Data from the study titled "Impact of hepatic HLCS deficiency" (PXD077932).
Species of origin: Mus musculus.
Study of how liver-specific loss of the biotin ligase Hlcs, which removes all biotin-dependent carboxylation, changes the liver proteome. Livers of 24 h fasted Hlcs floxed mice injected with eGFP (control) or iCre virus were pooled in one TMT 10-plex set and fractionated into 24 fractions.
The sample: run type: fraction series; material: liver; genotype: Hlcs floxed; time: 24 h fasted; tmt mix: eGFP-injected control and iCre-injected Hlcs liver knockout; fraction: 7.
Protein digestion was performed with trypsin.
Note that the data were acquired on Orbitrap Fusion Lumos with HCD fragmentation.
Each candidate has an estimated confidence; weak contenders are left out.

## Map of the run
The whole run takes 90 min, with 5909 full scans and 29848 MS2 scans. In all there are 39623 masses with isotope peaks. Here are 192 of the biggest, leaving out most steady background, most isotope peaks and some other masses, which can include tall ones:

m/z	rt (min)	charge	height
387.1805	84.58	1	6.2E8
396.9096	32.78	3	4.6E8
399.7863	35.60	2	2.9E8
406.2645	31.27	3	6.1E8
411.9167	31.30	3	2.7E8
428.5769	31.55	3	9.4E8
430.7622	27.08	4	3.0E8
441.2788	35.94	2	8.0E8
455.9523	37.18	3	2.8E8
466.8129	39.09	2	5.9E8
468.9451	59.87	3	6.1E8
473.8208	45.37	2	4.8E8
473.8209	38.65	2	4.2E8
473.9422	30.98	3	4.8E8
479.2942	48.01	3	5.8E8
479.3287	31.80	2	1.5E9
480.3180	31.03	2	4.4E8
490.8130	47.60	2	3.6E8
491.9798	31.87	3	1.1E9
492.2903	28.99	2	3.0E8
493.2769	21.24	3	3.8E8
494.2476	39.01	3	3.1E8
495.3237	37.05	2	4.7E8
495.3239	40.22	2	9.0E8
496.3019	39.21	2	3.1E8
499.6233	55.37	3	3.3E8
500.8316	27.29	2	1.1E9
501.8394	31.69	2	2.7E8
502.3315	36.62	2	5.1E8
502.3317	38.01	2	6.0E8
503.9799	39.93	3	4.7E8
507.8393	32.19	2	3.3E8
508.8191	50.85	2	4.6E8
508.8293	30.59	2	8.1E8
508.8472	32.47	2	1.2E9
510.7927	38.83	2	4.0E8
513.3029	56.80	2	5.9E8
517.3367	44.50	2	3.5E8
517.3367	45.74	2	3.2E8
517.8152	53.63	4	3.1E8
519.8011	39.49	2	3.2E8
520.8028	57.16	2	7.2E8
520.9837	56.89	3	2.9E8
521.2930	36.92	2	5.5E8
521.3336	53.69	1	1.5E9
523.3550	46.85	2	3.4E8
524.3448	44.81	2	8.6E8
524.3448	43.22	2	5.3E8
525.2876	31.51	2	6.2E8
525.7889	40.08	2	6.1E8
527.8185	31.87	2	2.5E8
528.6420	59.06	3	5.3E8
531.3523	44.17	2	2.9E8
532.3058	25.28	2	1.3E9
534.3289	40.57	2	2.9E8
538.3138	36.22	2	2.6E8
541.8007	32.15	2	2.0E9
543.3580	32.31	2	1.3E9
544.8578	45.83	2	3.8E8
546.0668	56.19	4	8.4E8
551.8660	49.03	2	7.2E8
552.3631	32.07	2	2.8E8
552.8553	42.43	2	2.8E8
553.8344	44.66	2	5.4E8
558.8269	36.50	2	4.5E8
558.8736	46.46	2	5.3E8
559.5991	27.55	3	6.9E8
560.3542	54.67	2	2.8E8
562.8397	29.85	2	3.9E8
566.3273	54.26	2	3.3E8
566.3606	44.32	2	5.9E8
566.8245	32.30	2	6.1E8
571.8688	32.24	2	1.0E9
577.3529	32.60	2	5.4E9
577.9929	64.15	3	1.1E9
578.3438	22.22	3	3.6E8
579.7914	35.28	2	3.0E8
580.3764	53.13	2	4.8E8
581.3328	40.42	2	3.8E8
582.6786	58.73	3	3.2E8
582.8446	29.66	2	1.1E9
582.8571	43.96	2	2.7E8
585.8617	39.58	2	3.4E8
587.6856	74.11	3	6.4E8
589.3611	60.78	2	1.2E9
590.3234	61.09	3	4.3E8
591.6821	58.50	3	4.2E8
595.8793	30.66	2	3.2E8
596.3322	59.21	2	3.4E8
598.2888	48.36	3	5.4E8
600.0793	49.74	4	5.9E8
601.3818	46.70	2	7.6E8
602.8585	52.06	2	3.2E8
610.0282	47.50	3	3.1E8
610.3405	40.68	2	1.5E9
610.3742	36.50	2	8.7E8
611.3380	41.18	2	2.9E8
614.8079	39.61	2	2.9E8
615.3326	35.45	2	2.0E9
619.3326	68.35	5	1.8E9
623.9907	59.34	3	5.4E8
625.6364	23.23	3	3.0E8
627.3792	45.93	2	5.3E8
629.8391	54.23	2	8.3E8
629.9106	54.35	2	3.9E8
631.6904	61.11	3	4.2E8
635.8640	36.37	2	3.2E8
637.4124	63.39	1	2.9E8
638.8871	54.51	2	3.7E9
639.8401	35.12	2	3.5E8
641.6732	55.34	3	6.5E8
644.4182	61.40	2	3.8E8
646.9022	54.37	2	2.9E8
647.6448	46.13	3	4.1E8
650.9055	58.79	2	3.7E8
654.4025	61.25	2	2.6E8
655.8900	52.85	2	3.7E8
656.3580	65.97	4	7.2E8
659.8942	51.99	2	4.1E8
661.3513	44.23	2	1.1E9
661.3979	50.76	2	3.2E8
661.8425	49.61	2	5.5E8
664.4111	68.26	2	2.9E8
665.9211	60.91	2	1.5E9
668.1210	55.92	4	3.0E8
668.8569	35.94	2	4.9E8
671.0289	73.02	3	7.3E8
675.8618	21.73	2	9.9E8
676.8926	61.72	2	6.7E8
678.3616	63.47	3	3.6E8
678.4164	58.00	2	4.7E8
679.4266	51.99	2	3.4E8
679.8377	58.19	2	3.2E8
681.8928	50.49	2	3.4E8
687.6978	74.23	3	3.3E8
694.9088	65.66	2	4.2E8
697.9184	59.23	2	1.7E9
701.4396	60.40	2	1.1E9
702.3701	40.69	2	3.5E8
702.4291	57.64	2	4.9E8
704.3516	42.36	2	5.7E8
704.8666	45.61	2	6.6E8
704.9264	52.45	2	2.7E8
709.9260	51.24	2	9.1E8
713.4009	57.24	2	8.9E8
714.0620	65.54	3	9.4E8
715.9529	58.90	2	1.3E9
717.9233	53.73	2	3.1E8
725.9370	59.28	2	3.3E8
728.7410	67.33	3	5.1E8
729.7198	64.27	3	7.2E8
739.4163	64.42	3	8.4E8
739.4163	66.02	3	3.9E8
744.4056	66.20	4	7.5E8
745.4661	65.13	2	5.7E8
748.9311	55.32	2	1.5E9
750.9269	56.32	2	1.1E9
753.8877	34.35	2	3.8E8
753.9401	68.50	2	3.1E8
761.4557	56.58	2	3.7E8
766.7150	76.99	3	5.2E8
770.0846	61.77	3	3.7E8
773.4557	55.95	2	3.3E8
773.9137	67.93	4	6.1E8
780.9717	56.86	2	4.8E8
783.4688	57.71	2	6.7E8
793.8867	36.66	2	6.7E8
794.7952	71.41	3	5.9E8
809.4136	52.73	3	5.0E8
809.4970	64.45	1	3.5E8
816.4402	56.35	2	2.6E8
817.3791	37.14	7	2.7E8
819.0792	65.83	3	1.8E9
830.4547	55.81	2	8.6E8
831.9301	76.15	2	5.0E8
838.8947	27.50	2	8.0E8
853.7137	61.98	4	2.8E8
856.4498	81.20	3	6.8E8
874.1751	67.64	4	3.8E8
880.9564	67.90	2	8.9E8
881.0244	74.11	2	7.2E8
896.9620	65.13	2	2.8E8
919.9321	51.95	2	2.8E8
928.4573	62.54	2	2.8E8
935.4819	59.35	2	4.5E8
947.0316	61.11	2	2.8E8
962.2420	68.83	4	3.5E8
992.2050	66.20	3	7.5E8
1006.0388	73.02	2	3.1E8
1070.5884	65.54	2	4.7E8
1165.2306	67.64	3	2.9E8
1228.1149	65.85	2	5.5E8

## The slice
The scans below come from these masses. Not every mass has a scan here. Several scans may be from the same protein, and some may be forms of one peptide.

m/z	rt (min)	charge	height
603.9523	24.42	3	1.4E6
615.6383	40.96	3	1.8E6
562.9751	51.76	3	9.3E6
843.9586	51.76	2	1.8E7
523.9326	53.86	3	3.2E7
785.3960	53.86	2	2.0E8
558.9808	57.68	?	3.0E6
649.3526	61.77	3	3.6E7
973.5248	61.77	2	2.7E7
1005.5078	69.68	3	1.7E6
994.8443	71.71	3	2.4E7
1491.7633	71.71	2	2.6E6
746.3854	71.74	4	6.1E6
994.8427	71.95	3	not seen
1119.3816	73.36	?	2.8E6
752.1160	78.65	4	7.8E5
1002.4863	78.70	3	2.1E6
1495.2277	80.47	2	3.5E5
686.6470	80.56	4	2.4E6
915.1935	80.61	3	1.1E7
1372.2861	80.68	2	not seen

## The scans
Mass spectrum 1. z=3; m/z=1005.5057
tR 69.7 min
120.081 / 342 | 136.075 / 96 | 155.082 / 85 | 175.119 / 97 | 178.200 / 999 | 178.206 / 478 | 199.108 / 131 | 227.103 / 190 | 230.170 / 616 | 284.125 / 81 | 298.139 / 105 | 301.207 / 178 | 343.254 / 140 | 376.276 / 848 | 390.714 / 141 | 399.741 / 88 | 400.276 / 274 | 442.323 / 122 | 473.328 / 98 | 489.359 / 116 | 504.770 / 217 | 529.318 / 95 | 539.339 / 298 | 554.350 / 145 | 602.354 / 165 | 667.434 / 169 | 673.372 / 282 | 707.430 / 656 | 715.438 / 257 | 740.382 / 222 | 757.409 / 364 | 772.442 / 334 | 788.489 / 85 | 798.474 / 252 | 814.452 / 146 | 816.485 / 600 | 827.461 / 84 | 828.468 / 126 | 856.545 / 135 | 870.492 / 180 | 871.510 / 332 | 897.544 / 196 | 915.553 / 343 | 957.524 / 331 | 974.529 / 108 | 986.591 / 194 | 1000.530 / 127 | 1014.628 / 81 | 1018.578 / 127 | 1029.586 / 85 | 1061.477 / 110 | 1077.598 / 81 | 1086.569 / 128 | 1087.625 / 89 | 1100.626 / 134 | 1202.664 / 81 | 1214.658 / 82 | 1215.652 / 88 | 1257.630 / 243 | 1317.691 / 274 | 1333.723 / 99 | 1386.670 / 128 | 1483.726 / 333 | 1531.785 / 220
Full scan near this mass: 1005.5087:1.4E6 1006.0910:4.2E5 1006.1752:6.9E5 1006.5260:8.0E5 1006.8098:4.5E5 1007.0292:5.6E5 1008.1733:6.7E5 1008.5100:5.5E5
Sequence: (+229.16)-LVC(+57.02)LTVATDDVDPEGNESIW(+31.99)YK(+229.16)
Probability correct: 90%
Close rivals: none close
Protein: Dimethylglycine dehydrogenase, mitochondrial (Dmgdh, Q9DBT9)
Identified fragments: 136.08 Y immonium | 199.11 int PE-28 | 227.10 int PE | 230.17 whole tag | 284.13 int PEG | 343.25 b1 | 376.28 y1 | 442.32 b2 | 539.34 y2 | 602.35 b3 | 715.44 b4 | 740.38 y3-17 | 757.41 y3 | 788.49 a5 | 798.47 b5-18 | 816.49 b5 | 870.49 y4 | 897.54 b6-18 | 915.55 b6 | 957.52 y5 | 986.59 b7 | 1086.57 y6 | 1202.66 b9 | 1257.63 y8 | 1317.69 b10 | 1386.67 y9 | 1483.73 y10 | 1531.79 b12

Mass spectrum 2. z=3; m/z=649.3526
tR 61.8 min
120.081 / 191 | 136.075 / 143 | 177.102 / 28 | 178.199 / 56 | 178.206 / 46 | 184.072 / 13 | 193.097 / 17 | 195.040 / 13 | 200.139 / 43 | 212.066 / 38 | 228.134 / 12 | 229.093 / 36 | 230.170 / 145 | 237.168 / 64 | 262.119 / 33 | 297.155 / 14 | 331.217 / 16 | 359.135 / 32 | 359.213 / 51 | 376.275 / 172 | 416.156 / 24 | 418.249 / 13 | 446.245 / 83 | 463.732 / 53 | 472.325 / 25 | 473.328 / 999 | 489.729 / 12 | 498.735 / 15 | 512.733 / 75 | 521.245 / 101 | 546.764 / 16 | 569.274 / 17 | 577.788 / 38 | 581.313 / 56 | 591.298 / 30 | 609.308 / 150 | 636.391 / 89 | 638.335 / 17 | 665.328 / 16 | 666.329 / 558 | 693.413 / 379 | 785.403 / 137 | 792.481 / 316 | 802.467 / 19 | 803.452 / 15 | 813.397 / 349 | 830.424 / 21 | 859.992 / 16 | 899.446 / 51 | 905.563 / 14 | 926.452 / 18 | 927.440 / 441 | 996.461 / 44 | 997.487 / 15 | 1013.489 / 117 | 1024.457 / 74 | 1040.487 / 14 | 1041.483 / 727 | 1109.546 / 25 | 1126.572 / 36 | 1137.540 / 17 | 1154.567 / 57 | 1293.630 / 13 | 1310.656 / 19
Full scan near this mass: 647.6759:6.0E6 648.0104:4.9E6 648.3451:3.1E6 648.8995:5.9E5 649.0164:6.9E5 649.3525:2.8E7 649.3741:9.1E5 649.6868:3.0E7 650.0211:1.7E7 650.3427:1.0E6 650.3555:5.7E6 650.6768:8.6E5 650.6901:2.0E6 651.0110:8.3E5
Sequence: (+229.16)-ESYGFNNIVGYPK(+229.16)
Probability correct: 99%
Close rivals: none close
Protein: Dimethylglycine dehydrogenase, mitochondrial (Dmgdh, Q9DBT9)
Identified fragments: 120.08 F immonium | 136.08 Y immonium | 200.14 int NI-28 | 228.13 int NI | 229.09 int NN | 230.17 whole tag | 237.17 y2^2 | 262.12 int FN | 331.22 a1 | 359.21 b1 | 376.28 y1 | 418.25 a2 | 446.25 b2 | 473.33 y2 | 581.31 a3 | 591.30 b3-18 | 609.31 b3 | 636.39 y3 | 638.34 a4 | 666.33 b4 | 693.41 y4 | 785.40 a5 | 792.48 y5 | 813.40 b5 | 899.45 a6 | 905.56 y6 | 927.44 b6 | 1013.49 a7 | 1024.46 b7-17 | 1041.48 b7 | 1126.57 a8 | 1137.54 b8-17 | 1154.57 b8 | 1293.63 b10-17 | 1310.66 b10

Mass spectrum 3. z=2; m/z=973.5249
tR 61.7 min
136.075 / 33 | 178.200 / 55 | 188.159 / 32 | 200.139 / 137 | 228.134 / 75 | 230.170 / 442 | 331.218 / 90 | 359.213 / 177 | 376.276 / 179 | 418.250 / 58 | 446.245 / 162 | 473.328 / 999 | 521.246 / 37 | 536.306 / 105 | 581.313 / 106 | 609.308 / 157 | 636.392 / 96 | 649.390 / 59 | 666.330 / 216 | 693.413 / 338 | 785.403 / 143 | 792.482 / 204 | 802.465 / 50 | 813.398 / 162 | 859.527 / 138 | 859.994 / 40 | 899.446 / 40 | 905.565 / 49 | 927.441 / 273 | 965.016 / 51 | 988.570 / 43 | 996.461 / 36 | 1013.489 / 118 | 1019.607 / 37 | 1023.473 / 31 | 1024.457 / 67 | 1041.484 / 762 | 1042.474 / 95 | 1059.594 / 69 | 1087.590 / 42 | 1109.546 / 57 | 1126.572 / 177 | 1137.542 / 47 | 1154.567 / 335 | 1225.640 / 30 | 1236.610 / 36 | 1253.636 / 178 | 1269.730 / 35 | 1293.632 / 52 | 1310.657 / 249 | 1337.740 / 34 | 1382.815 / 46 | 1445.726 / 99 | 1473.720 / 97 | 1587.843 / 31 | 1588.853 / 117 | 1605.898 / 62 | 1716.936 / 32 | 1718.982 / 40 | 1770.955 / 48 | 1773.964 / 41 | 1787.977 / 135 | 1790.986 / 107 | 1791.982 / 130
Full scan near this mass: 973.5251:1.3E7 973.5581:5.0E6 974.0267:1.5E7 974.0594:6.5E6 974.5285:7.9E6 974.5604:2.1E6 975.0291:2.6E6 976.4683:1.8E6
Same neutral mass as scan 2, in a different charge state and at about the same time. Recurring here: scan 2's b8, b10, y1, y2, y3, y4, y5 and y6.
Sequence: (+229.16)-ESYGFNNIVGYPK(+229.16)
Probability correct: 99%
Close rivals: none close
Protein: Dimethylglycine dehydrogenase, mitochondrial (Dmgdh, Q9DBT9)
Identified fragments: 136.08 Y immonium | 200.14 int NI-28 | 228.13 int NI | 230.17 whole tag | 331.22 a1 | 359.21 b1 | 376.28 y1 | 418.25 a2 | 446.25 b2 | 473.33 y2 | 581.31 a3 | 609.31 b3 | 636.39 y3 | 666.33 b4 | 693.41 y4 | 785.40 a5 | 792.48 y5 | 813.40 b5 | 899.45 a6 | 905.57 y6 | 927.44 b6 | 965.02 p-17^2 | 1013.49 a7 | 1019.61 y7 | 1023.47 b7-18 | 1024.46 b7-17 | 1041.48 b7 | 1126.57 a8 | 1137.54 b8-17 | 1154.57 b8 | 1225.64 a9 | 1236.61 b9-17 | 1253.64 b9 | 1293.63 b10-17 | 1310.66 b10 | 1337.74 y10 | 1445.73 a11 | 1473.72 b11 | 1587.84 y12

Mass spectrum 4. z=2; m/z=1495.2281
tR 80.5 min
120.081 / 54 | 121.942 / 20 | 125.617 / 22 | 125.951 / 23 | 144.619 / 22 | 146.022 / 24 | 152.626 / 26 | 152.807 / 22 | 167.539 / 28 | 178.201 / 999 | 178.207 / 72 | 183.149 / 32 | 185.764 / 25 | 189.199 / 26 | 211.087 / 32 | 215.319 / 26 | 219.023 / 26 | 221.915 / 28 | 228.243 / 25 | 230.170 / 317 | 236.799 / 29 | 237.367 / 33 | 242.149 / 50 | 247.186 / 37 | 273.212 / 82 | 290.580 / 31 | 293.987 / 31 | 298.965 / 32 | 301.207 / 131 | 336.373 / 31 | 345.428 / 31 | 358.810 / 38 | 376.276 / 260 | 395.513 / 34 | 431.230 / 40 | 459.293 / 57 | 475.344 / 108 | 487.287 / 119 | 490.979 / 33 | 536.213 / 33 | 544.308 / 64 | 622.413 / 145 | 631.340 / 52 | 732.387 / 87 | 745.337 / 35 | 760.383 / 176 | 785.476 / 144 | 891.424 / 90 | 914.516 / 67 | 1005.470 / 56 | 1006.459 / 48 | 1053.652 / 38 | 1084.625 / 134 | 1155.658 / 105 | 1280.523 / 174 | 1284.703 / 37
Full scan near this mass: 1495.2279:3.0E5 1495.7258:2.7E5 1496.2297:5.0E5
Sequence: (+229.16)-AWGSEMNC(+57.02)DTNPLEAGLEYFVK(+229.16)
Probability correct: 99%
Close rivals: none close
Protein: Dimethylglycine dehydrogenase, mitochondrial (Dmgdh, Q9DBT9)
Identified fragments: 120.08 F immonium | 230.17 whole tag | 242.15 int AGL | 273.21 a1 | 301.21 b1 | 376.28 y1 | 459.29 a2 | 475.34 y2 | 487.29 b2 | 544.31 b3 | 622.41 y3 | 631.34 b4 | 732.39 a5 | 760.38 b5 | 785.48 y4 | 891.42 b6 | 914.52 y5 | 1005.47 b7 | 1084.63 y7 | 1155.66 y8 | 1280.52 b9 | 1284.70 y9

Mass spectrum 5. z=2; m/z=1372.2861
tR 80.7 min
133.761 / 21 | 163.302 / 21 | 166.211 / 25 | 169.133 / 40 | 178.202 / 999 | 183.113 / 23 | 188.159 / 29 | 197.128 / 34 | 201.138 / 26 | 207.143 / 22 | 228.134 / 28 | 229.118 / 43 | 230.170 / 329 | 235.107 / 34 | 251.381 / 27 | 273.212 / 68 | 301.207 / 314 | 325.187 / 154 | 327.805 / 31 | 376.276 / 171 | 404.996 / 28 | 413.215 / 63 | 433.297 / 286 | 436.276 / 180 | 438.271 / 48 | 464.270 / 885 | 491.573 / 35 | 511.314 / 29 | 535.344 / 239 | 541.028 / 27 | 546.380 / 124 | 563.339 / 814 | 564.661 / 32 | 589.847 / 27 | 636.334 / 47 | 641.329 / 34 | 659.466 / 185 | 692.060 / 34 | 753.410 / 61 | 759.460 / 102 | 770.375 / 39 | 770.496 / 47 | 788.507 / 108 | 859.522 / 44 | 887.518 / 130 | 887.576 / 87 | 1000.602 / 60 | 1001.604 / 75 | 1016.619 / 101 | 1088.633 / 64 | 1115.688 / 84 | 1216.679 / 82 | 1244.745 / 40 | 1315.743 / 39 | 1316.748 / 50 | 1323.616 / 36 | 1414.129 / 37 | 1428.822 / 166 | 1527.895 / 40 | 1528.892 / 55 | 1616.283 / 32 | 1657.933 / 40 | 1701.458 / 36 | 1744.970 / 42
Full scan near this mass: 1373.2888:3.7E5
Sequence: (+229.16)-AYVPVQLSEVGQQVEVELLGK(+229.16)
Probability correct: 99%
Close rivals: none close
Protein: Dimethylglycine dehydrogenase, mitochondrial (Dmgdh, Q9DBT9)
Identified fragments: 169.13 int VP-28 | 197.13 int VP | 228.13 int VQ | 229.12 int EV | 230.17 whole tag | 273.21 a1 | 301.21 b1 | 325.19 int PVQ | 376.28 y1 | 413.22 int VGQQ | 433.30 y2 | 436.28 a2 | 438.27 int PVQL | 464.27 b2 | 535.34 a3 | 546.38 y3 | 563.34 b3 | 659.47 y4 | 759.46 b5 | 770.50 y5-18 | 788.51 y5 | 859.52 a6 | 887.52 b6 | 887.58 y6 | 1000.60 b7 | 1001.60 b7 M+1 | 1016.62 y7 | 1115.69 y8 | 1216.68 b9 | 1315.74 b10 | 1316.75 b10 M+1 | 1428.82 y11 | 1527.90 y12 | 1528.89 y12 M+1

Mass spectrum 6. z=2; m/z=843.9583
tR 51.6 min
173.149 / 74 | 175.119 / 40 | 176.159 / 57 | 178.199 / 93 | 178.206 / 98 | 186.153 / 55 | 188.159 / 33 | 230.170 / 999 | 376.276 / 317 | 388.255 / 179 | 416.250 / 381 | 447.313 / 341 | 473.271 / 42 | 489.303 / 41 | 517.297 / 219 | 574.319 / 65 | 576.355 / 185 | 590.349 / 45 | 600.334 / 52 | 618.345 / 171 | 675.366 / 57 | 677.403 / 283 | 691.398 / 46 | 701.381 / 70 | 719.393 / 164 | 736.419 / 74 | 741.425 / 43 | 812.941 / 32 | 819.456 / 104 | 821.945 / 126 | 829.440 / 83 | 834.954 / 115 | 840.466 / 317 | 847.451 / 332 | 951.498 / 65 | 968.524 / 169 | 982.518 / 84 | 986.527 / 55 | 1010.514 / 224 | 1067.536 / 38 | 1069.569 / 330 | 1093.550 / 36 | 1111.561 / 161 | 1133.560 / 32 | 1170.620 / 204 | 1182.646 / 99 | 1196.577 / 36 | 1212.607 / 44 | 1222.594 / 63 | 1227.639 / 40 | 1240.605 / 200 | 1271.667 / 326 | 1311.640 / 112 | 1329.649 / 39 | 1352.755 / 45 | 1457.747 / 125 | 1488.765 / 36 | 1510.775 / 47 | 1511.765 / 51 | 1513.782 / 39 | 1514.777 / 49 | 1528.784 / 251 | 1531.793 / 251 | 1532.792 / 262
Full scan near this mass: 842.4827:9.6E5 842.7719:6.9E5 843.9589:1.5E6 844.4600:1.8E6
Sequence: (+229.16)-WTTTQYTEAK(+229.16)
Probability correct: 99%
Close rivals: none close
Protein: Dimethylglycine dehydrogenase, mitochondrial (Dmgdh, Q9DBT9)
Identified fragments: 230.17 whole tag | 376.28 y1 | 388.26 a1 | 416.25 b1 | 447.31 y2 | 489.30 a2 | 517.30 b2 | 576.36 y3 | 590.35 a3 | 600.33 b3-18 | 618.35 b3 | 677.40 y4 | 691.40 a4 | 701.38 b4-18 | 719.39 b4 | 819.46 a5 | 829.44 b5-18 | 834.95 p-18^2 | 840.47 y5 | 847.45 b5 | 951.50 y6-17 | 968.52 y6 | 982.52 a6 | 1010.51 b6 | 1069.57 y7 | 1093.55 b7-18 | 1111.56 b7 | 1170.62 y8 | 1212.61 a8 | 1222.59 b8-18 | 1240.61 b8 | 1271.67 y9 | 1311.64 b9

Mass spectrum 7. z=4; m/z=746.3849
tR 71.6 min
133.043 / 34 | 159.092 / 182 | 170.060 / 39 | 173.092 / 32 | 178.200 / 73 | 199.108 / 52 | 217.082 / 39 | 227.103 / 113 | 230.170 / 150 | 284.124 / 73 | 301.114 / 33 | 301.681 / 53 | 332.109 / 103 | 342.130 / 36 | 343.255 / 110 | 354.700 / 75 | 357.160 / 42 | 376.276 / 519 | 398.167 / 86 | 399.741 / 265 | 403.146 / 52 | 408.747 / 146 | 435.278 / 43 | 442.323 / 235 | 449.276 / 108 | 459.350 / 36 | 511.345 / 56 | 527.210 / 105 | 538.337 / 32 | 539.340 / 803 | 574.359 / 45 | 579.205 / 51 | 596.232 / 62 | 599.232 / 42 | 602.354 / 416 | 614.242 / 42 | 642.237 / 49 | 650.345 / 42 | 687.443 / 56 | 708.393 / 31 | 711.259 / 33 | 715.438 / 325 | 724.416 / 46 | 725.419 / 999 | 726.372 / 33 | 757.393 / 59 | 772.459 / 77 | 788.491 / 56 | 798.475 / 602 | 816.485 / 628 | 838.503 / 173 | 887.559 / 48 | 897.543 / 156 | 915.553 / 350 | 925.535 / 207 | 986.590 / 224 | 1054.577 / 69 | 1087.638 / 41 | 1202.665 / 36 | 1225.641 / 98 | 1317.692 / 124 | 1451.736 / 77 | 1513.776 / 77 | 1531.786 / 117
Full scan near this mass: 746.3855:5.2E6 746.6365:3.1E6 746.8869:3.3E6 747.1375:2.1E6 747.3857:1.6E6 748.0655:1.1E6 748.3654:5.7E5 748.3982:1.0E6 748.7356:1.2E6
Against scan 1, this peptide measures about 31.98 Da lighter. The peaks in common include that scan's b5, b6, b7, b9, b10, b12, y1 and y2. Shifted by that mass: that scan's y3 to 725.42, y4 to 838.50, y5 to 925.54, y6 to 1054.58, y8 to 1225.64.
Sequence: (+229.16)-LVC(+57.02)LTVATDDVDPEGNESIWYK(+229.16)
Probability correct: 99%
Close rivals: none close
Protein: Dimethylglycine dehydrogenase, mitochondrial (Dmgdh, Q9DBT9)
Identified fragments: 133.04 C(cam) immonium | 159.09 W immonium | 173.09 int AT | 199.11 int PE-28 | 217.08 int TD | 227.10 int PE | 230.17 whole tag | 284.12 int PEG | 301.11 int EGN | 332.11 int TDD | 342.13 int DPE | 343.26 b1 | 354.70 y3-17^2 | 376.28 y1 | 398.17 int PEGN | 403.15 int ATDD | 442.32 b2 | 527.21 int PEGNE | 539.34 y2 | 574.36 a3 | 602.35 b3 | 614.24 int PEGNES | 687.44 a4 | 708.39 y3-17 | 715.44 b4 | 725.42 y3 | 726.37 y10^2 | 788.49 a5 | 798.48 b5-18 | 816.49 b5 | 838.50 y4 | 887.56 a6 | 897.54 b6-18 | 915.55 b6 | 925.54 y5 | 986.59 b7 | 1054.58 y6 | 1087.64 b8 | 1202.67 b9 | 1225.64 y8 | 1317.69 b10 | 1451.74 y10 | 1513.78 b12-18 | 1531.79 b12

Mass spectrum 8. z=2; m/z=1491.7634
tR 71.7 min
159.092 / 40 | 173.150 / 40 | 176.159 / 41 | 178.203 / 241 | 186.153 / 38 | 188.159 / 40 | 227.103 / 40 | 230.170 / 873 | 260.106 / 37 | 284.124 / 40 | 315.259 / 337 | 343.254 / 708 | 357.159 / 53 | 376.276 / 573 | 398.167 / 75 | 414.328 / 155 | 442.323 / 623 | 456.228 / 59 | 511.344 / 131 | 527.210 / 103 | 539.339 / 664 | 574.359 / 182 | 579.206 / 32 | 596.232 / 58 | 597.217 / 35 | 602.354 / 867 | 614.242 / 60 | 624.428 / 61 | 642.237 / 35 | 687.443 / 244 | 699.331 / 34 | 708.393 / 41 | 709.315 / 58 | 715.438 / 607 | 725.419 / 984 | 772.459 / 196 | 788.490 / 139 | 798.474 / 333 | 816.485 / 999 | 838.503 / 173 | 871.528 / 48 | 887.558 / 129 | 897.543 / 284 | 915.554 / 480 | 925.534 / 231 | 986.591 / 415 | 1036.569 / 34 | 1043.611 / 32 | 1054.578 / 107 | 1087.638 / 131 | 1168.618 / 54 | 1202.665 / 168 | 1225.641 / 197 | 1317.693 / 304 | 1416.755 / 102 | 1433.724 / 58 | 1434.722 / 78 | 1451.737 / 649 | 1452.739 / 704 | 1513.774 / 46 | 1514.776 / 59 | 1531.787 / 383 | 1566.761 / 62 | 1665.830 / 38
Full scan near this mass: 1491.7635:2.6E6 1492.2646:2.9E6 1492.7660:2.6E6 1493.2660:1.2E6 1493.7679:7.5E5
The same neutral mass as scan 7, at another charge and at about the same time. The peaks in common include that scan's y1, y2, y3, y4, y5, y6, y8 and y10.
Sequence: (+229.16)-LVC(+57.02)LTVATDDVDPEGNESIWYK(+229.16)
Probability correct: 99%
Close rivals: none close
Protein: Dimethylglycine dehydrogenase, mitochondrial (Dmgdh, Q9DBT9)
Identified fragments: 159.09 W immonium | 227.10 int PE | 230.17 whole tag | 260.11 int VC(+57.02) | 284.12 int PEG | 315.26 a1 | 343.25 b1 | 376.28 y1 | 398.17 int PEGN | 414.33 a2 | 442.32 b2 | 527.21 int PEGNE | 539.34 y2 | 574.36 a3 | 602.35 b3 | 614.24 int PEGNES | 687.44 a4 | 708.39 y3-17 | 715.44 b4 | 725.42 y3 | 788.49 a5 | 798.47 b5-18 | 816.49 b5 | 838.50 y4 | 887.56 a6 | 897.54 b6-18 | 915.55 b6 | 925.53 y5 | 986.59 b7 | 1036.57 y6-18 | 1054.58 y6 | 1087.64 b8 | 1168.62 y7 | 1202.67 b9 | 1225.64 y8 | 1317.69 b10 | 1416.76 b11 | 1433.72 y10-18 | 1434.72 y10-17 | 1451.74 y10 | 1452.74 y10 M+1 | 1513.77 b12-18 | 1514.78 b12-18 M+1 | 1531.79 b12 | 1566.76 y11 | 1665.83 y12

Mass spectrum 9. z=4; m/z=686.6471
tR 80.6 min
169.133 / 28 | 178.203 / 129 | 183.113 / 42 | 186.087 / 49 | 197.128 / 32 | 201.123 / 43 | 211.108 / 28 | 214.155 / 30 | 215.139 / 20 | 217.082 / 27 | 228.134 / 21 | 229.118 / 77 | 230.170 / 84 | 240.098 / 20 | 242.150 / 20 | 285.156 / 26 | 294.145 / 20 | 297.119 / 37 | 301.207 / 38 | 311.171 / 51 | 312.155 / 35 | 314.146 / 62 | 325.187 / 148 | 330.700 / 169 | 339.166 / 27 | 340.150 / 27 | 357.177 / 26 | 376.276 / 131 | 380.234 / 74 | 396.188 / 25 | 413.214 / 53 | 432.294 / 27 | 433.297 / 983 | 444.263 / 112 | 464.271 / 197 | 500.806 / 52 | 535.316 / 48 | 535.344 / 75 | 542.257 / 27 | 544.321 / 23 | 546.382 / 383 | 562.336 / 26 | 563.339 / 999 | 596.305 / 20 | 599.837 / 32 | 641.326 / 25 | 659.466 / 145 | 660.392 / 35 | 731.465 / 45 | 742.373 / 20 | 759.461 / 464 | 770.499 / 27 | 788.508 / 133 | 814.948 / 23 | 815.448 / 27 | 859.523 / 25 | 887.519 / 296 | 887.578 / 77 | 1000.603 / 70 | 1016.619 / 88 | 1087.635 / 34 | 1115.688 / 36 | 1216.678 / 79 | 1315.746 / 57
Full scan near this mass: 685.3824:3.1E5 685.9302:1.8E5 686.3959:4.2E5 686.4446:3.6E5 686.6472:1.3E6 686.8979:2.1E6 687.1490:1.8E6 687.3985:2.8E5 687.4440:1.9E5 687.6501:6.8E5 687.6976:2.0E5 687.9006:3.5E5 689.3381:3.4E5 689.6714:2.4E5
The same neutral mass as scan 5, in a different charge state and at about the same time. Recurring here: that scan's y1, y2, y3, y4, y5, y6, y7 and y8.
Sequence: (+229.16)-AYVPVQLSEVGQQVEVELLGK(+229.16)
Probability correct: 99%
Close rivals: none close
Protein: Dimethylglycine dehydrogenase, mitochondrial (Dmgdh, Q9DBT9)
Identified fragments: 169.13 int VP-28 | 183.11 int LS-18 | 186.09 int GQ | 197.13 int VP | 201.12 int LS | 211.11 int EV-18 | 214.16 int QL-28 | 217.08 int SE | 228.13 int VQ | 229.12 int EV | 230.17 whole tag | 242.15 int QL | 285.16 int VGQ | 301.21 b1 | 314.15 int GQQ | 325.19 int PVQ | 339.17 int QVE-18 | 357.18 int QVE | 376.28 y1 | 413.21 int VGQQ | 433.30 y2 | 464.27 b2 | 535.34 a3 | 546.38 y3 | 563.34 b3 | 659.47 y4 | 660.39 b4 | 731.47 a5 | 759.46 b5 | 770.50 y5-18 | 788.51 y5 | 859.52 a6 | 887.52 b6 | 887.58 y6 | 1000.60 b7 | 1016.62 y7 | 1087.64 b8 | 1115.69 y8 | 1216.68 b9 | 1315.75 b10

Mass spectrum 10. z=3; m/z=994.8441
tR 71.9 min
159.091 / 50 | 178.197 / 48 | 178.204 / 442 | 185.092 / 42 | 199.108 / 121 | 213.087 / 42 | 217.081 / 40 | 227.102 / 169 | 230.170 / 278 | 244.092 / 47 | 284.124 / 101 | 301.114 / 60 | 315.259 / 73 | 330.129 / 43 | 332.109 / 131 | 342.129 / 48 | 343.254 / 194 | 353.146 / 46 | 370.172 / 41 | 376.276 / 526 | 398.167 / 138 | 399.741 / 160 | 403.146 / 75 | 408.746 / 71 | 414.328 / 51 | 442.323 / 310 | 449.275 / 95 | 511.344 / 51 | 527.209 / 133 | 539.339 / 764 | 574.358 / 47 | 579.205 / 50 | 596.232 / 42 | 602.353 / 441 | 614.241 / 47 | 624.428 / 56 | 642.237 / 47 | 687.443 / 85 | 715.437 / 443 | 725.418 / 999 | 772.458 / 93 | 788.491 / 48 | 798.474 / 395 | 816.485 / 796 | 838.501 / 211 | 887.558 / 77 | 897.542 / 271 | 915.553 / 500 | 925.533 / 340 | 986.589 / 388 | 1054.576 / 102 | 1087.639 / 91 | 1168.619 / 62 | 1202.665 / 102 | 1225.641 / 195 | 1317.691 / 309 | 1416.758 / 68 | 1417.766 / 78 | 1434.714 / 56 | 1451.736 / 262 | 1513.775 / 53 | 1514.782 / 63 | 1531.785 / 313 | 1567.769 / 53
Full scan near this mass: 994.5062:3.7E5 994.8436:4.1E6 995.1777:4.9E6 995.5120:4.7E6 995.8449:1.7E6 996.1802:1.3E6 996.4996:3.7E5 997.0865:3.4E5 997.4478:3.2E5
Same neutral mass as scan 7, at another charge and at about the same time. The peaks in common include that scan's y1, y2, y3, y4, y5, y6, y8 and y10.
Sequence: (+229.16)-LVC(+57.02)LTVATDDVDPEGNESIWYK(+229.16)
Probability correct: 99%
Close rivals: none close
Protein: Dimethylglycine dehydrogenase, mitochondrial (Dmgdh, Q9DBT9)
Identified fragments: 159.09 W immonium | 185.09 int DP-28 | 199.11 int PE-28 | 213.09 int DP | 217.08 int TD | 227.10 int PE | 230.17 whole tag | 244.09 int NE | 284.12 int PEG | 301.11 int EGN | 315.26 a1 | 330.13 int DDV | 332.11 int TDD | 342.13 int DPE | 343.25 b1 | 376.28 y1 | 398.17 int PEGN | 403.15 int ATDD | 414.33 a2 | 442.32 b2 | 527.21 int PEGNE | 539.34 y2 | 574.36 a3 | 602.35 b3 | 614.24 int PEGNES | 687.44 a4 | 715.44 b4 | 725.42 y3 | 788.49 a5 | 798.47 b5-18 | 816.49 b5 | 838.50 y4 | 887.56 a6 | 897.54 b6-18 | 915.55 b6 | 925.53 y5 | 986.59 b7 | 1054.58 y6 | 1087.64 b8 | 1168.62 y7 | 1202.67 b9 | 1225.64 y8 | 1317.69 b10 | 1416.76 b11 | 1417.77 b11 M+1 | 1434.71 y10-17 | 1451.74 y10 | 1513.78 b12-18 | 1514.78 b12-18 M+1 | 1531.79 b12

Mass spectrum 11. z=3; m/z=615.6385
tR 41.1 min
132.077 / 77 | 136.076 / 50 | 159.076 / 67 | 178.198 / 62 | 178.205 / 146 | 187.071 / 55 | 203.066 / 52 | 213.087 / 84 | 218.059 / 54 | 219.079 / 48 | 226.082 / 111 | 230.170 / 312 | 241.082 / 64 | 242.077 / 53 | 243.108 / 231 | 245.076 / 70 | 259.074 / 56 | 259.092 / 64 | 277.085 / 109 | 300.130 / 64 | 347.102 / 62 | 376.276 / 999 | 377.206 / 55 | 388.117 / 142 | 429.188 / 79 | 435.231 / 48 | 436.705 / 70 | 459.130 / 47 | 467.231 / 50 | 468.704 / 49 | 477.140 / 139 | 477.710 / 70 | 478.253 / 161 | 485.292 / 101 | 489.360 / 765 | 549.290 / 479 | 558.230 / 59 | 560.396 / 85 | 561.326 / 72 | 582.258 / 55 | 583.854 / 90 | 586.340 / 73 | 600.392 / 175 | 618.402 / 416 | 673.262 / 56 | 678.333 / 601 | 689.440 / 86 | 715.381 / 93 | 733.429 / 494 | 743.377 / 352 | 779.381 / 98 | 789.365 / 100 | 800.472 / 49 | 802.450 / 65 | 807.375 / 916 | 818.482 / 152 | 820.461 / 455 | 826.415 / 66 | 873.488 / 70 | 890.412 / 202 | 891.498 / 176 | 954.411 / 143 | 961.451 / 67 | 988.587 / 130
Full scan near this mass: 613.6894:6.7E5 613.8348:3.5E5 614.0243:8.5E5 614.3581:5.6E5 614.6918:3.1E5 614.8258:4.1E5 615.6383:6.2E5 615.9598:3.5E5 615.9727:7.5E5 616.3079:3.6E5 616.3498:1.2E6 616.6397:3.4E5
Sequence: (+229.16)-M(+15.99)TAEEM(+15.99)ASDELK(+229.16)
Probability correct: 99%
Close rivals: none close
Protein: Transcription elongation factor A protein 1 (Tcea1, P10711)
Identified fragments: 159.08 int AS | 203.07 int SD | 219.08 int M(+15.99)A | 230.17 whole tag | 241.08 int EE-18 | 245.08 int DE | 259.07 int EM(+15.99)-18 | 259.09 int EE | 277.09 int EM(+15.99) | 376.28 y1 | 377.21 b1 | 478.25 b2 | 485.29 b3-64 | 489.36 y2 | 549.29 b3 | 600.39 y3-18 | 618.40 y3 | 678.33 b4 | 733.43 y4 | 743.38 b5-64 | 779.38 a5 | 789.37 b5-18 | 802.45 y5-18 | 807.38 b5 | 820.46 y5 | 873.49 y6-18 | 890.41 b6-64 | 891.50 y6 | 954.41 b6 | 961.45 b7-64

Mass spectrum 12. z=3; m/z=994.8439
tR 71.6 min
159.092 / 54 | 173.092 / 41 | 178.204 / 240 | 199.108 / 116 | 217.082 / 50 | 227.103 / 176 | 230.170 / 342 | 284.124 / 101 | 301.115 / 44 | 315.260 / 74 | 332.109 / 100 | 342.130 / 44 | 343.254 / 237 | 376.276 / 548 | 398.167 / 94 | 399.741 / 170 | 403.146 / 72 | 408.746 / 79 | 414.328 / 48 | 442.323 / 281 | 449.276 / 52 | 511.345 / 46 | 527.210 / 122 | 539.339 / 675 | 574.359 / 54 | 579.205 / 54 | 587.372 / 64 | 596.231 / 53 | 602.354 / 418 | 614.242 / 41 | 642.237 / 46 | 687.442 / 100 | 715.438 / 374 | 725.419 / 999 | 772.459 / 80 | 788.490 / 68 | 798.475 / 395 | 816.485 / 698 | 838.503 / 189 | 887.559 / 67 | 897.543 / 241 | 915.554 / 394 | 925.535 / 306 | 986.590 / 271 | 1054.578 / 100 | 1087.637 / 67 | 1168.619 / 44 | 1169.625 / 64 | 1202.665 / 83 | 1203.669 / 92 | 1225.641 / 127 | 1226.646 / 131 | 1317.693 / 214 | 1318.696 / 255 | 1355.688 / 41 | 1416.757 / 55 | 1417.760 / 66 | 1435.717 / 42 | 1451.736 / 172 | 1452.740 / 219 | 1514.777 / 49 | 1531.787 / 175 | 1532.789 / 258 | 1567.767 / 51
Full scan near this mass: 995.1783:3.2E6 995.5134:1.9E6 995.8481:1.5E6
Same precursor as scan 10 and at about the same time. The peaks in common include scan 10's y2, y3, y4, y5, y6, y7, y8 and y10.
Sequence: (+229.16)-LVC(+57.02)LTVATDDVDPEGNESIWYK(+229.16)
Probability correct: 99%
Close rivals: none close
Protein: Dimethylglycine dehydrogenase, mitochondrial (Dmgdh, Q9DBT9)
Identified fragments: 159.09 W immonium | 173.09 int AT | 199.11 int PE-28 | 217.08 int TD | 227.10 int PE | 230.17 whole tag | 284.12 int PEG | 301.12 int EGN | 315.26 a1 | 332.11 int TDD | 342.13 int DPE | 343.25 b1 | 376.28 y1 | 398.17 int PEGN | 403.15 int ATDD | 414.33 a2 | 442.32 b2 | 527.21 int PEGNE | 539.34 y2 | 574.36 a3 | 602.35 b3 | 614.24 int PEGNES | 687.44 a4 | 715.44 b4 | 725.42 y3 | 788.49 a5 | 798.48 b5-18 | 816.49 b5 | 838.50 y4 | 887.56 a6 | 897.54 b6-18 | 915.55 b6 | 925.54 y5 | 986.59 b7 | 1054.58 y6 | 1087.64 b8 | 1168.62 y7 | 1169.63 y7 M+1 | 1202.67 b9 | 1203.67 b9 M+1 | 1225.64 y8 | 1226.65 y8 M+1 | 1317.69 b10 | 1318.70 b10 M+1 | 1416.76 b11 | 1417.76 b11 M+1 | 1451.74 y10 | 1452.74 y10 M+1 | 1531.79 b12 | 1532.79 b12 M+1

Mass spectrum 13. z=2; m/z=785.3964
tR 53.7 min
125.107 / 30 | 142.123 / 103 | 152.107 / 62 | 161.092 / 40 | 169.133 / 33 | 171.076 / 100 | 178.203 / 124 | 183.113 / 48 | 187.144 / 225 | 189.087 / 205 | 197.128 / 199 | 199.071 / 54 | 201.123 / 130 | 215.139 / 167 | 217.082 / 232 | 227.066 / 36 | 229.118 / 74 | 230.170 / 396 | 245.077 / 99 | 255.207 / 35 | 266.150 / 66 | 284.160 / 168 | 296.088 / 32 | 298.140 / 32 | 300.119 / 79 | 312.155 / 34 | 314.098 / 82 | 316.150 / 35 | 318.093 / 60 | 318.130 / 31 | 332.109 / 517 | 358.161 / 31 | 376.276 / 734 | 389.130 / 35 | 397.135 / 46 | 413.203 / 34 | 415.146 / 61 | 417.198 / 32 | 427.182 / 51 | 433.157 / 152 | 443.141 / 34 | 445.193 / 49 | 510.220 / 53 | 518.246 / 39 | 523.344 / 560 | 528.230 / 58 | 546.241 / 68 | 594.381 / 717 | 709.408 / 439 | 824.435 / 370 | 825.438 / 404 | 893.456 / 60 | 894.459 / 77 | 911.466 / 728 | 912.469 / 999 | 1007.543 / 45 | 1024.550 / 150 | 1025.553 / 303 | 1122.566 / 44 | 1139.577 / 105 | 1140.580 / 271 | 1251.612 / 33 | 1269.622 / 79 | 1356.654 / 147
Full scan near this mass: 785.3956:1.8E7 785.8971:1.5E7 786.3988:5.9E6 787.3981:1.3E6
Sequence: LTSEDLSDDAFK(+229.16)
Probability correct: 99%
Close rivals: none close
Protein: Dimethylglycine dehydrogenase, mitochondrial (Dmgdh, Q9DBT9)
Identified fragments: 161.09 int TS-28 | 171.08 int TS-18 | 183.11 int LS-18 | 187.14 a2 | 189.09 int TS | 197.13 b2-18 | 199.07 int SE-18 | 201.12 int LS | 215.14 b2 | 217.08 int SE | 227.07 int ED-18 | 229.12 int DL | 230.17 whole tag | 245.08 int ED | 284.16 b3-18 | 298.14 int DLS-18 | 300.12 int TSE-18 | 314.10 int SED-18 | 316.15 int DLS | 318.09 int SDD | 318.13 int TSE | 332.11 int SED | 358.16 int EDL | 376.28 y1 | 389.13 int SDDA | 413.20 b4-18 | 433.16 int TSED | 445.19 int SEDL | 518.25 a5 | 523.34 y2 | 528.23 b5-18 | 546.24 b5 | 594.38 y3 | 709.41 y4 | 824.44 y5 | 893.46 y6-18 | 911.47 y6 | 1024.55 y7 | 1139.58 y8

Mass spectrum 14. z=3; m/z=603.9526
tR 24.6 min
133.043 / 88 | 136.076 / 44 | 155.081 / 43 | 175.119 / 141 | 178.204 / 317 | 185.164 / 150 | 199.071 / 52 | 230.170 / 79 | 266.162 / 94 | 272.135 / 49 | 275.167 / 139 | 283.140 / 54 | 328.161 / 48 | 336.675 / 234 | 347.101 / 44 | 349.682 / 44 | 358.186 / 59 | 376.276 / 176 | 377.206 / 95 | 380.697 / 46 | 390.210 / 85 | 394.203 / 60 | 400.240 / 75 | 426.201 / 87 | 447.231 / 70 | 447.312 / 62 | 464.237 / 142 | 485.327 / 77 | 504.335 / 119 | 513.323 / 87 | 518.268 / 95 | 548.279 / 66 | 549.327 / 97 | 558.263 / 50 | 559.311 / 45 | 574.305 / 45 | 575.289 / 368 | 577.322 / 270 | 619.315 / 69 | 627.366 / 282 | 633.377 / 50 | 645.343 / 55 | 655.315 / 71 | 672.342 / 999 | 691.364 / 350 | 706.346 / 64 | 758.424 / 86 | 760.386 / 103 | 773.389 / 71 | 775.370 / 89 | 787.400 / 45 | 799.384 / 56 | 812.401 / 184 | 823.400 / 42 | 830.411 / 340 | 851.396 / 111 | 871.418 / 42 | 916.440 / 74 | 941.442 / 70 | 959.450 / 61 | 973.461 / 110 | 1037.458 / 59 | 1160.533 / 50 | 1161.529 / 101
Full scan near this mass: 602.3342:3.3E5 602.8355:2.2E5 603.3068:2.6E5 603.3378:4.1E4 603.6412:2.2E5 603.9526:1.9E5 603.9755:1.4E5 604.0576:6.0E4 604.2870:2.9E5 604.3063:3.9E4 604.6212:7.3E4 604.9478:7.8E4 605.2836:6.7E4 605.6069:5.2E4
Sequence: (+229.16)-M(+15.99)SINC(+57.02)EGTPGQQSR
Probability correct: 99%
Close rivals: none close
Protein: Properdin (Cfp, P11680)
Identified fragments: 133.04 C(cam) immonium | 155.08 int PG | 175.12 y1 | 230.17 whole tag | 283.14 int PGQ | 328.16 y6-17^2 | 336.68 y6^2 | 347.10 int C(+57.02)EG | 377.21 b1 | 390.21 y3 | 400.24 b2-64 | 464.24 b2 | 513.32 b3-64 | 518.27 y4 | 549.33 a3 | 558.26 y5-17 | 559.31 b3-18 | 575.29 y5 | 577.32 b3 | 627.37 b4-64 | 655.32 y6-17 | 672.34 y6 | 691.36 b4 | 773.39 y7 | 787.40 b5-64 | 812.40 y8-18 | 823.40 a5 | 830.41 y8 | 851.40 b5 | 916.44 b6-64 | 941.44 y9-18 | 959.45 y9 | 973.46 b7-64 | 1037.46 b7

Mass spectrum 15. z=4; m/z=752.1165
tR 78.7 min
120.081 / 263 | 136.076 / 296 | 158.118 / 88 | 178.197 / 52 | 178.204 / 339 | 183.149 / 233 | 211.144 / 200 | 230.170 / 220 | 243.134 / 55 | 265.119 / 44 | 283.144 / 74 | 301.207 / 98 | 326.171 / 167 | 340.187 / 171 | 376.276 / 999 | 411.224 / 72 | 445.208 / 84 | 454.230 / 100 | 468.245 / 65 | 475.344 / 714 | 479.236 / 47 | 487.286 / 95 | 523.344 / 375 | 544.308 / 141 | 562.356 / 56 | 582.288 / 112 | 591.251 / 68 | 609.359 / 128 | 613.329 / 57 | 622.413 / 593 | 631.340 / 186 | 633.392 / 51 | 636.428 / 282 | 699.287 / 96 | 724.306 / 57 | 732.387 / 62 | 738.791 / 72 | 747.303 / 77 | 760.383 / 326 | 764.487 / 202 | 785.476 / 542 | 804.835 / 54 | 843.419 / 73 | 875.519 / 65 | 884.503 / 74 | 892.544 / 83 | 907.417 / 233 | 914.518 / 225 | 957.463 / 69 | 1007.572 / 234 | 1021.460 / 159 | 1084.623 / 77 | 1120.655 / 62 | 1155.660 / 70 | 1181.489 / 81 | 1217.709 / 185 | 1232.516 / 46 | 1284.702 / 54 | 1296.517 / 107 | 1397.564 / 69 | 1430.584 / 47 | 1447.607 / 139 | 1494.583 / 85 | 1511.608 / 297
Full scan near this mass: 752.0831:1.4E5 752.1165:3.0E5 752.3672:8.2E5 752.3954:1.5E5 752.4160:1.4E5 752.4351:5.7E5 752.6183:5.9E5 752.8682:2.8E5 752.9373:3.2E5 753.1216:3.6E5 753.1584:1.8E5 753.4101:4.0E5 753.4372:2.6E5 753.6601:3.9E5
Compared with scan 4, the neutral mass is about 16.00 Da heavier. Recurring here: scan 4's y1, y2, y3, y4, y5, y7, y8 and y9. Moved by the same mass: scan 4's b6 to 907.42, b7 to 1021.46, b9 to 1296.52.
Sequence: (+229.16)-AWGSEM(+15.99)NC(+57.02)DTNPLEAGLEYFVK(+229.16)
Probability correct: 99%
Close rivals: none close
Protein: Dimethylglycine dehydrogenase, mitochondrial (Dmgdh, Q9DBT9)
Identified fragments: 120.08 F immonium | 136.08 Y immonium | 183.15 int PL-28 | 211.14 int PL | 230.17 whole tag | 243.13 int LE | 301.21 b1 | 340.19 int PLE | 376.28 y1 | 411.22 int PLEA | 454.23 int NPLE | 468.25 int PLEAG | 475.34 y2 | 487.29 b2 | 544.31 b3 | 613.33 b4-18 | 622.41 y3 | 631.34 b4 | 732.39 a5 | 760.38 b5 | 785.48 y4 | 843.42 b6-64 | 907.42 b6 | 914.52 y5 | 957.46 b7-64 | 1021.46 b7 | 1084.62 y7 | 1155.66 y8 | 1181.49 b8 | 1232.52 b9-64 | 1284.70 y9 | 1296.52 b9 | 1397.56 b10 | 1447.61 b11-64 | 1494.58 b11-17 | 1511.61 b11

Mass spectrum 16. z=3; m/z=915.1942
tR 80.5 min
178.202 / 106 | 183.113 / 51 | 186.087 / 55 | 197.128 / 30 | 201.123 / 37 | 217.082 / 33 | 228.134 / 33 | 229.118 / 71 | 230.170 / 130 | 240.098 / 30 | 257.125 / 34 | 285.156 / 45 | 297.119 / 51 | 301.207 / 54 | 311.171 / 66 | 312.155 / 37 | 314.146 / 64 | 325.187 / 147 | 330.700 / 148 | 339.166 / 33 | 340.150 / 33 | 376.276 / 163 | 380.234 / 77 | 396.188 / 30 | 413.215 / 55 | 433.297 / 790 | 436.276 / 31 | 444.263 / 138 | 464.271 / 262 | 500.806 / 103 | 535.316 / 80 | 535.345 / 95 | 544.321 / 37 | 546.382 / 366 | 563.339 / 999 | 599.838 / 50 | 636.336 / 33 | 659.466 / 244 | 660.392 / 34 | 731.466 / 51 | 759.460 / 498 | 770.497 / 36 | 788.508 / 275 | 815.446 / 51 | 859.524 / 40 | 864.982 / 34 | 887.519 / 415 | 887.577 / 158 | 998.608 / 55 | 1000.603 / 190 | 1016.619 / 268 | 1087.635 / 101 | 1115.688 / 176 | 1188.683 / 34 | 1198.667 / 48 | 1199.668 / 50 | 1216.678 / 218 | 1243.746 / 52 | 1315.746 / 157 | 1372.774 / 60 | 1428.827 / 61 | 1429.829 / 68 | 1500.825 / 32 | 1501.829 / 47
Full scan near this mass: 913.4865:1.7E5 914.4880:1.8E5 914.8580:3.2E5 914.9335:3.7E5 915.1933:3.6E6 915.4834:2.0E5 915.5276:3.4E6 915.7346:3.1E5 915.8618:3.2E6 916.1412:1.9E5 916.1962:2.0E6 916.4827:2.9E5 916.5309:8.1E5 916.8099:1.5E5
The same neutral mass as scan 9, in a different charge state and at about the same time. Recurring here: scan 9's y1, y2, y3, y4, y5, y6, y7 and y8.
Sequence: (+229.16)-AYVPVQLSEVGQQVEVELLGK(+229.16)
Probability correct: 99%
Close rivals: none close
Protein: Dimethylglycine dehydrogenase, mitochondrial (Dmgdh, Q9DBT9)
Identified fragments: 183.11 int LS-18 | 186.09 int GQ | 197.13 int VP | 201.12 int LS | 217.08 int SE | 228.13 int VQ | 229.12 int EV | 230.17 whole tag | 257.13 int QQ | 285.16 int VGQ | 301.21 b1 | 314.15 int GQQ | 325.19 int PVQ | 376.28 y1 | 413.22 int VGQQ | 433.30 y2 | 436.28 a2 | 464.27 b2 | 535.35 a3 | 546.38 y3 | 563.34 b3 | 659.47 y4 | 660.39 b4 | 731.47 a5 | 759.46 b5 | 770.50 y5-18 | 788.51 y5 | 859.52 a6 | 887.52 b6 | 887.58 y6 | 998.61 y7-18 | 1000.60 b7 | 1016.62 y7 | 1087.64 b8 | 1115.69 y8 | 1188.68 a9 | 1198.67 b9-18 | 1199.67 b9-18 M+1 | 1216.68 b9 | 1243.75 y9 | 1315.75 b10 | 1372.77 b11 | 1428.83 y11 | 1429.83 y11 M+1 | 1500.83 b12 | 1501.83 b12 M+1

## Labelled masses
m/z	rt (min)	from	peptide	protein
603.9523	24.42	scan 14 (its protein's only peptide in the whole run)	(+229.16)-M(+15.99)SINC(+57.02)EGTPGQQSR	Cfp (rests on one peptide)
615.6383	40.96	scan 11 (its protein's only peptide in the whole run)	(+229.16)-M(+15.99)TAEEM(+15.99)ASDELK(+229.16)	Tcea1 (rests on one peptide)
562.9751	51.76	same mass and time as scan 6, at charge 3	(+229.16)-WTTTQYTEAK(+229.16)	Dmgdh
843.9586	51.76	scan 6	(+229.16)-WTTTQYTEAK(+229.16)	Dmgdh
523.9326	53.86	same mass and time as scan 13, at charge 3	LTSEDLSDDAFK(+229.16)	Dmgdh
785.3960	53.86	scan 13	LTSEDLSDDAFK(+229.16)	Dmgdh
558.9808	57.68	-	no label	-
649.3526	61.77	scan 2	(+229.16)-ESYGFNNIVGYPK(+229.16)	Dmgdh
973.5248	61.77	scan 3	(+229.16)-ESYGFNNIVGYPK(+229.16)	Dmgdh
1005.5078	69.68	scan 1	(+229.16)-LVC(+57.02)LTVATDDVDPEGNESIW(+31.99)YK(+229.16)	Dmgdh
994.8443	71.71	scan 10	(+229.16)-LVC(+57.02)LTVATDDVDPEGNESIWYK(+229.16)	Dmgdh
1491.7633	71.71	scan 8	(+229.16)-LVC(+57.02)LTVATDDVDPEGNESIWYK(+229.16)	Dmgdh
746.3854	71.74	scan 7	(+229.16)-LVC(+57.02)LTVATDDVDPEGNESIWYK(+229.16)	Dmgdh
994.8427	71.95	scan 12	(+229.16)-LVC(+57.02)LTVATDDVDPEGNESIWYK(+229.16)	Dmgdh
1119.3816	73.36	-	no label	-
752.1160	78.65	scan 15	(+229.16)-AWGSEM(+15.99)NC(+57.02)DTNPLEAGLEYFVK(+229.16)	Dmgdh
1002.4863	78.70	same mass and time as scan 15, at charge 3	(+229.16)-AWGSEM(+15.99)NC(+57.02)DTNPLEAGLEYFVK(+229.16)	Dmgdh
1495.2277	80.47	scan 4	(+229.16)-AWGSEMNC(+57.02)DTNPLEAGLEYFVK(+229.16)	Dmgdh
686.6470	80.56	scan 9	(+229.16)-AYVPVQLSEVGQQVEVELLGK(+229.16)	Dmgdh
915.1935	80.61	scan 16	(+229.16)-AYVPVQLSEVGQQVEVELLGK(+229.16)	Dmgdh
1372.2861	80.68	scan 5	(+229.16)-AYVPVQLSEVGQQVEVELLGK(+229.16)	Dmgdh

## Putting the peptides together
- Scans 1, 2, 3, 4, 5, 6, 7, 8, 9, 10, 12, 13, 15 and 16: 6 peptides of Dimethylglycine dehydrogenase, mitochondrial (Dmgdh, Q9DBT9). These scans cover residues 428-437, 440-452, 637-648, 719-740, 765-786 and 809-829 of its 869 residues.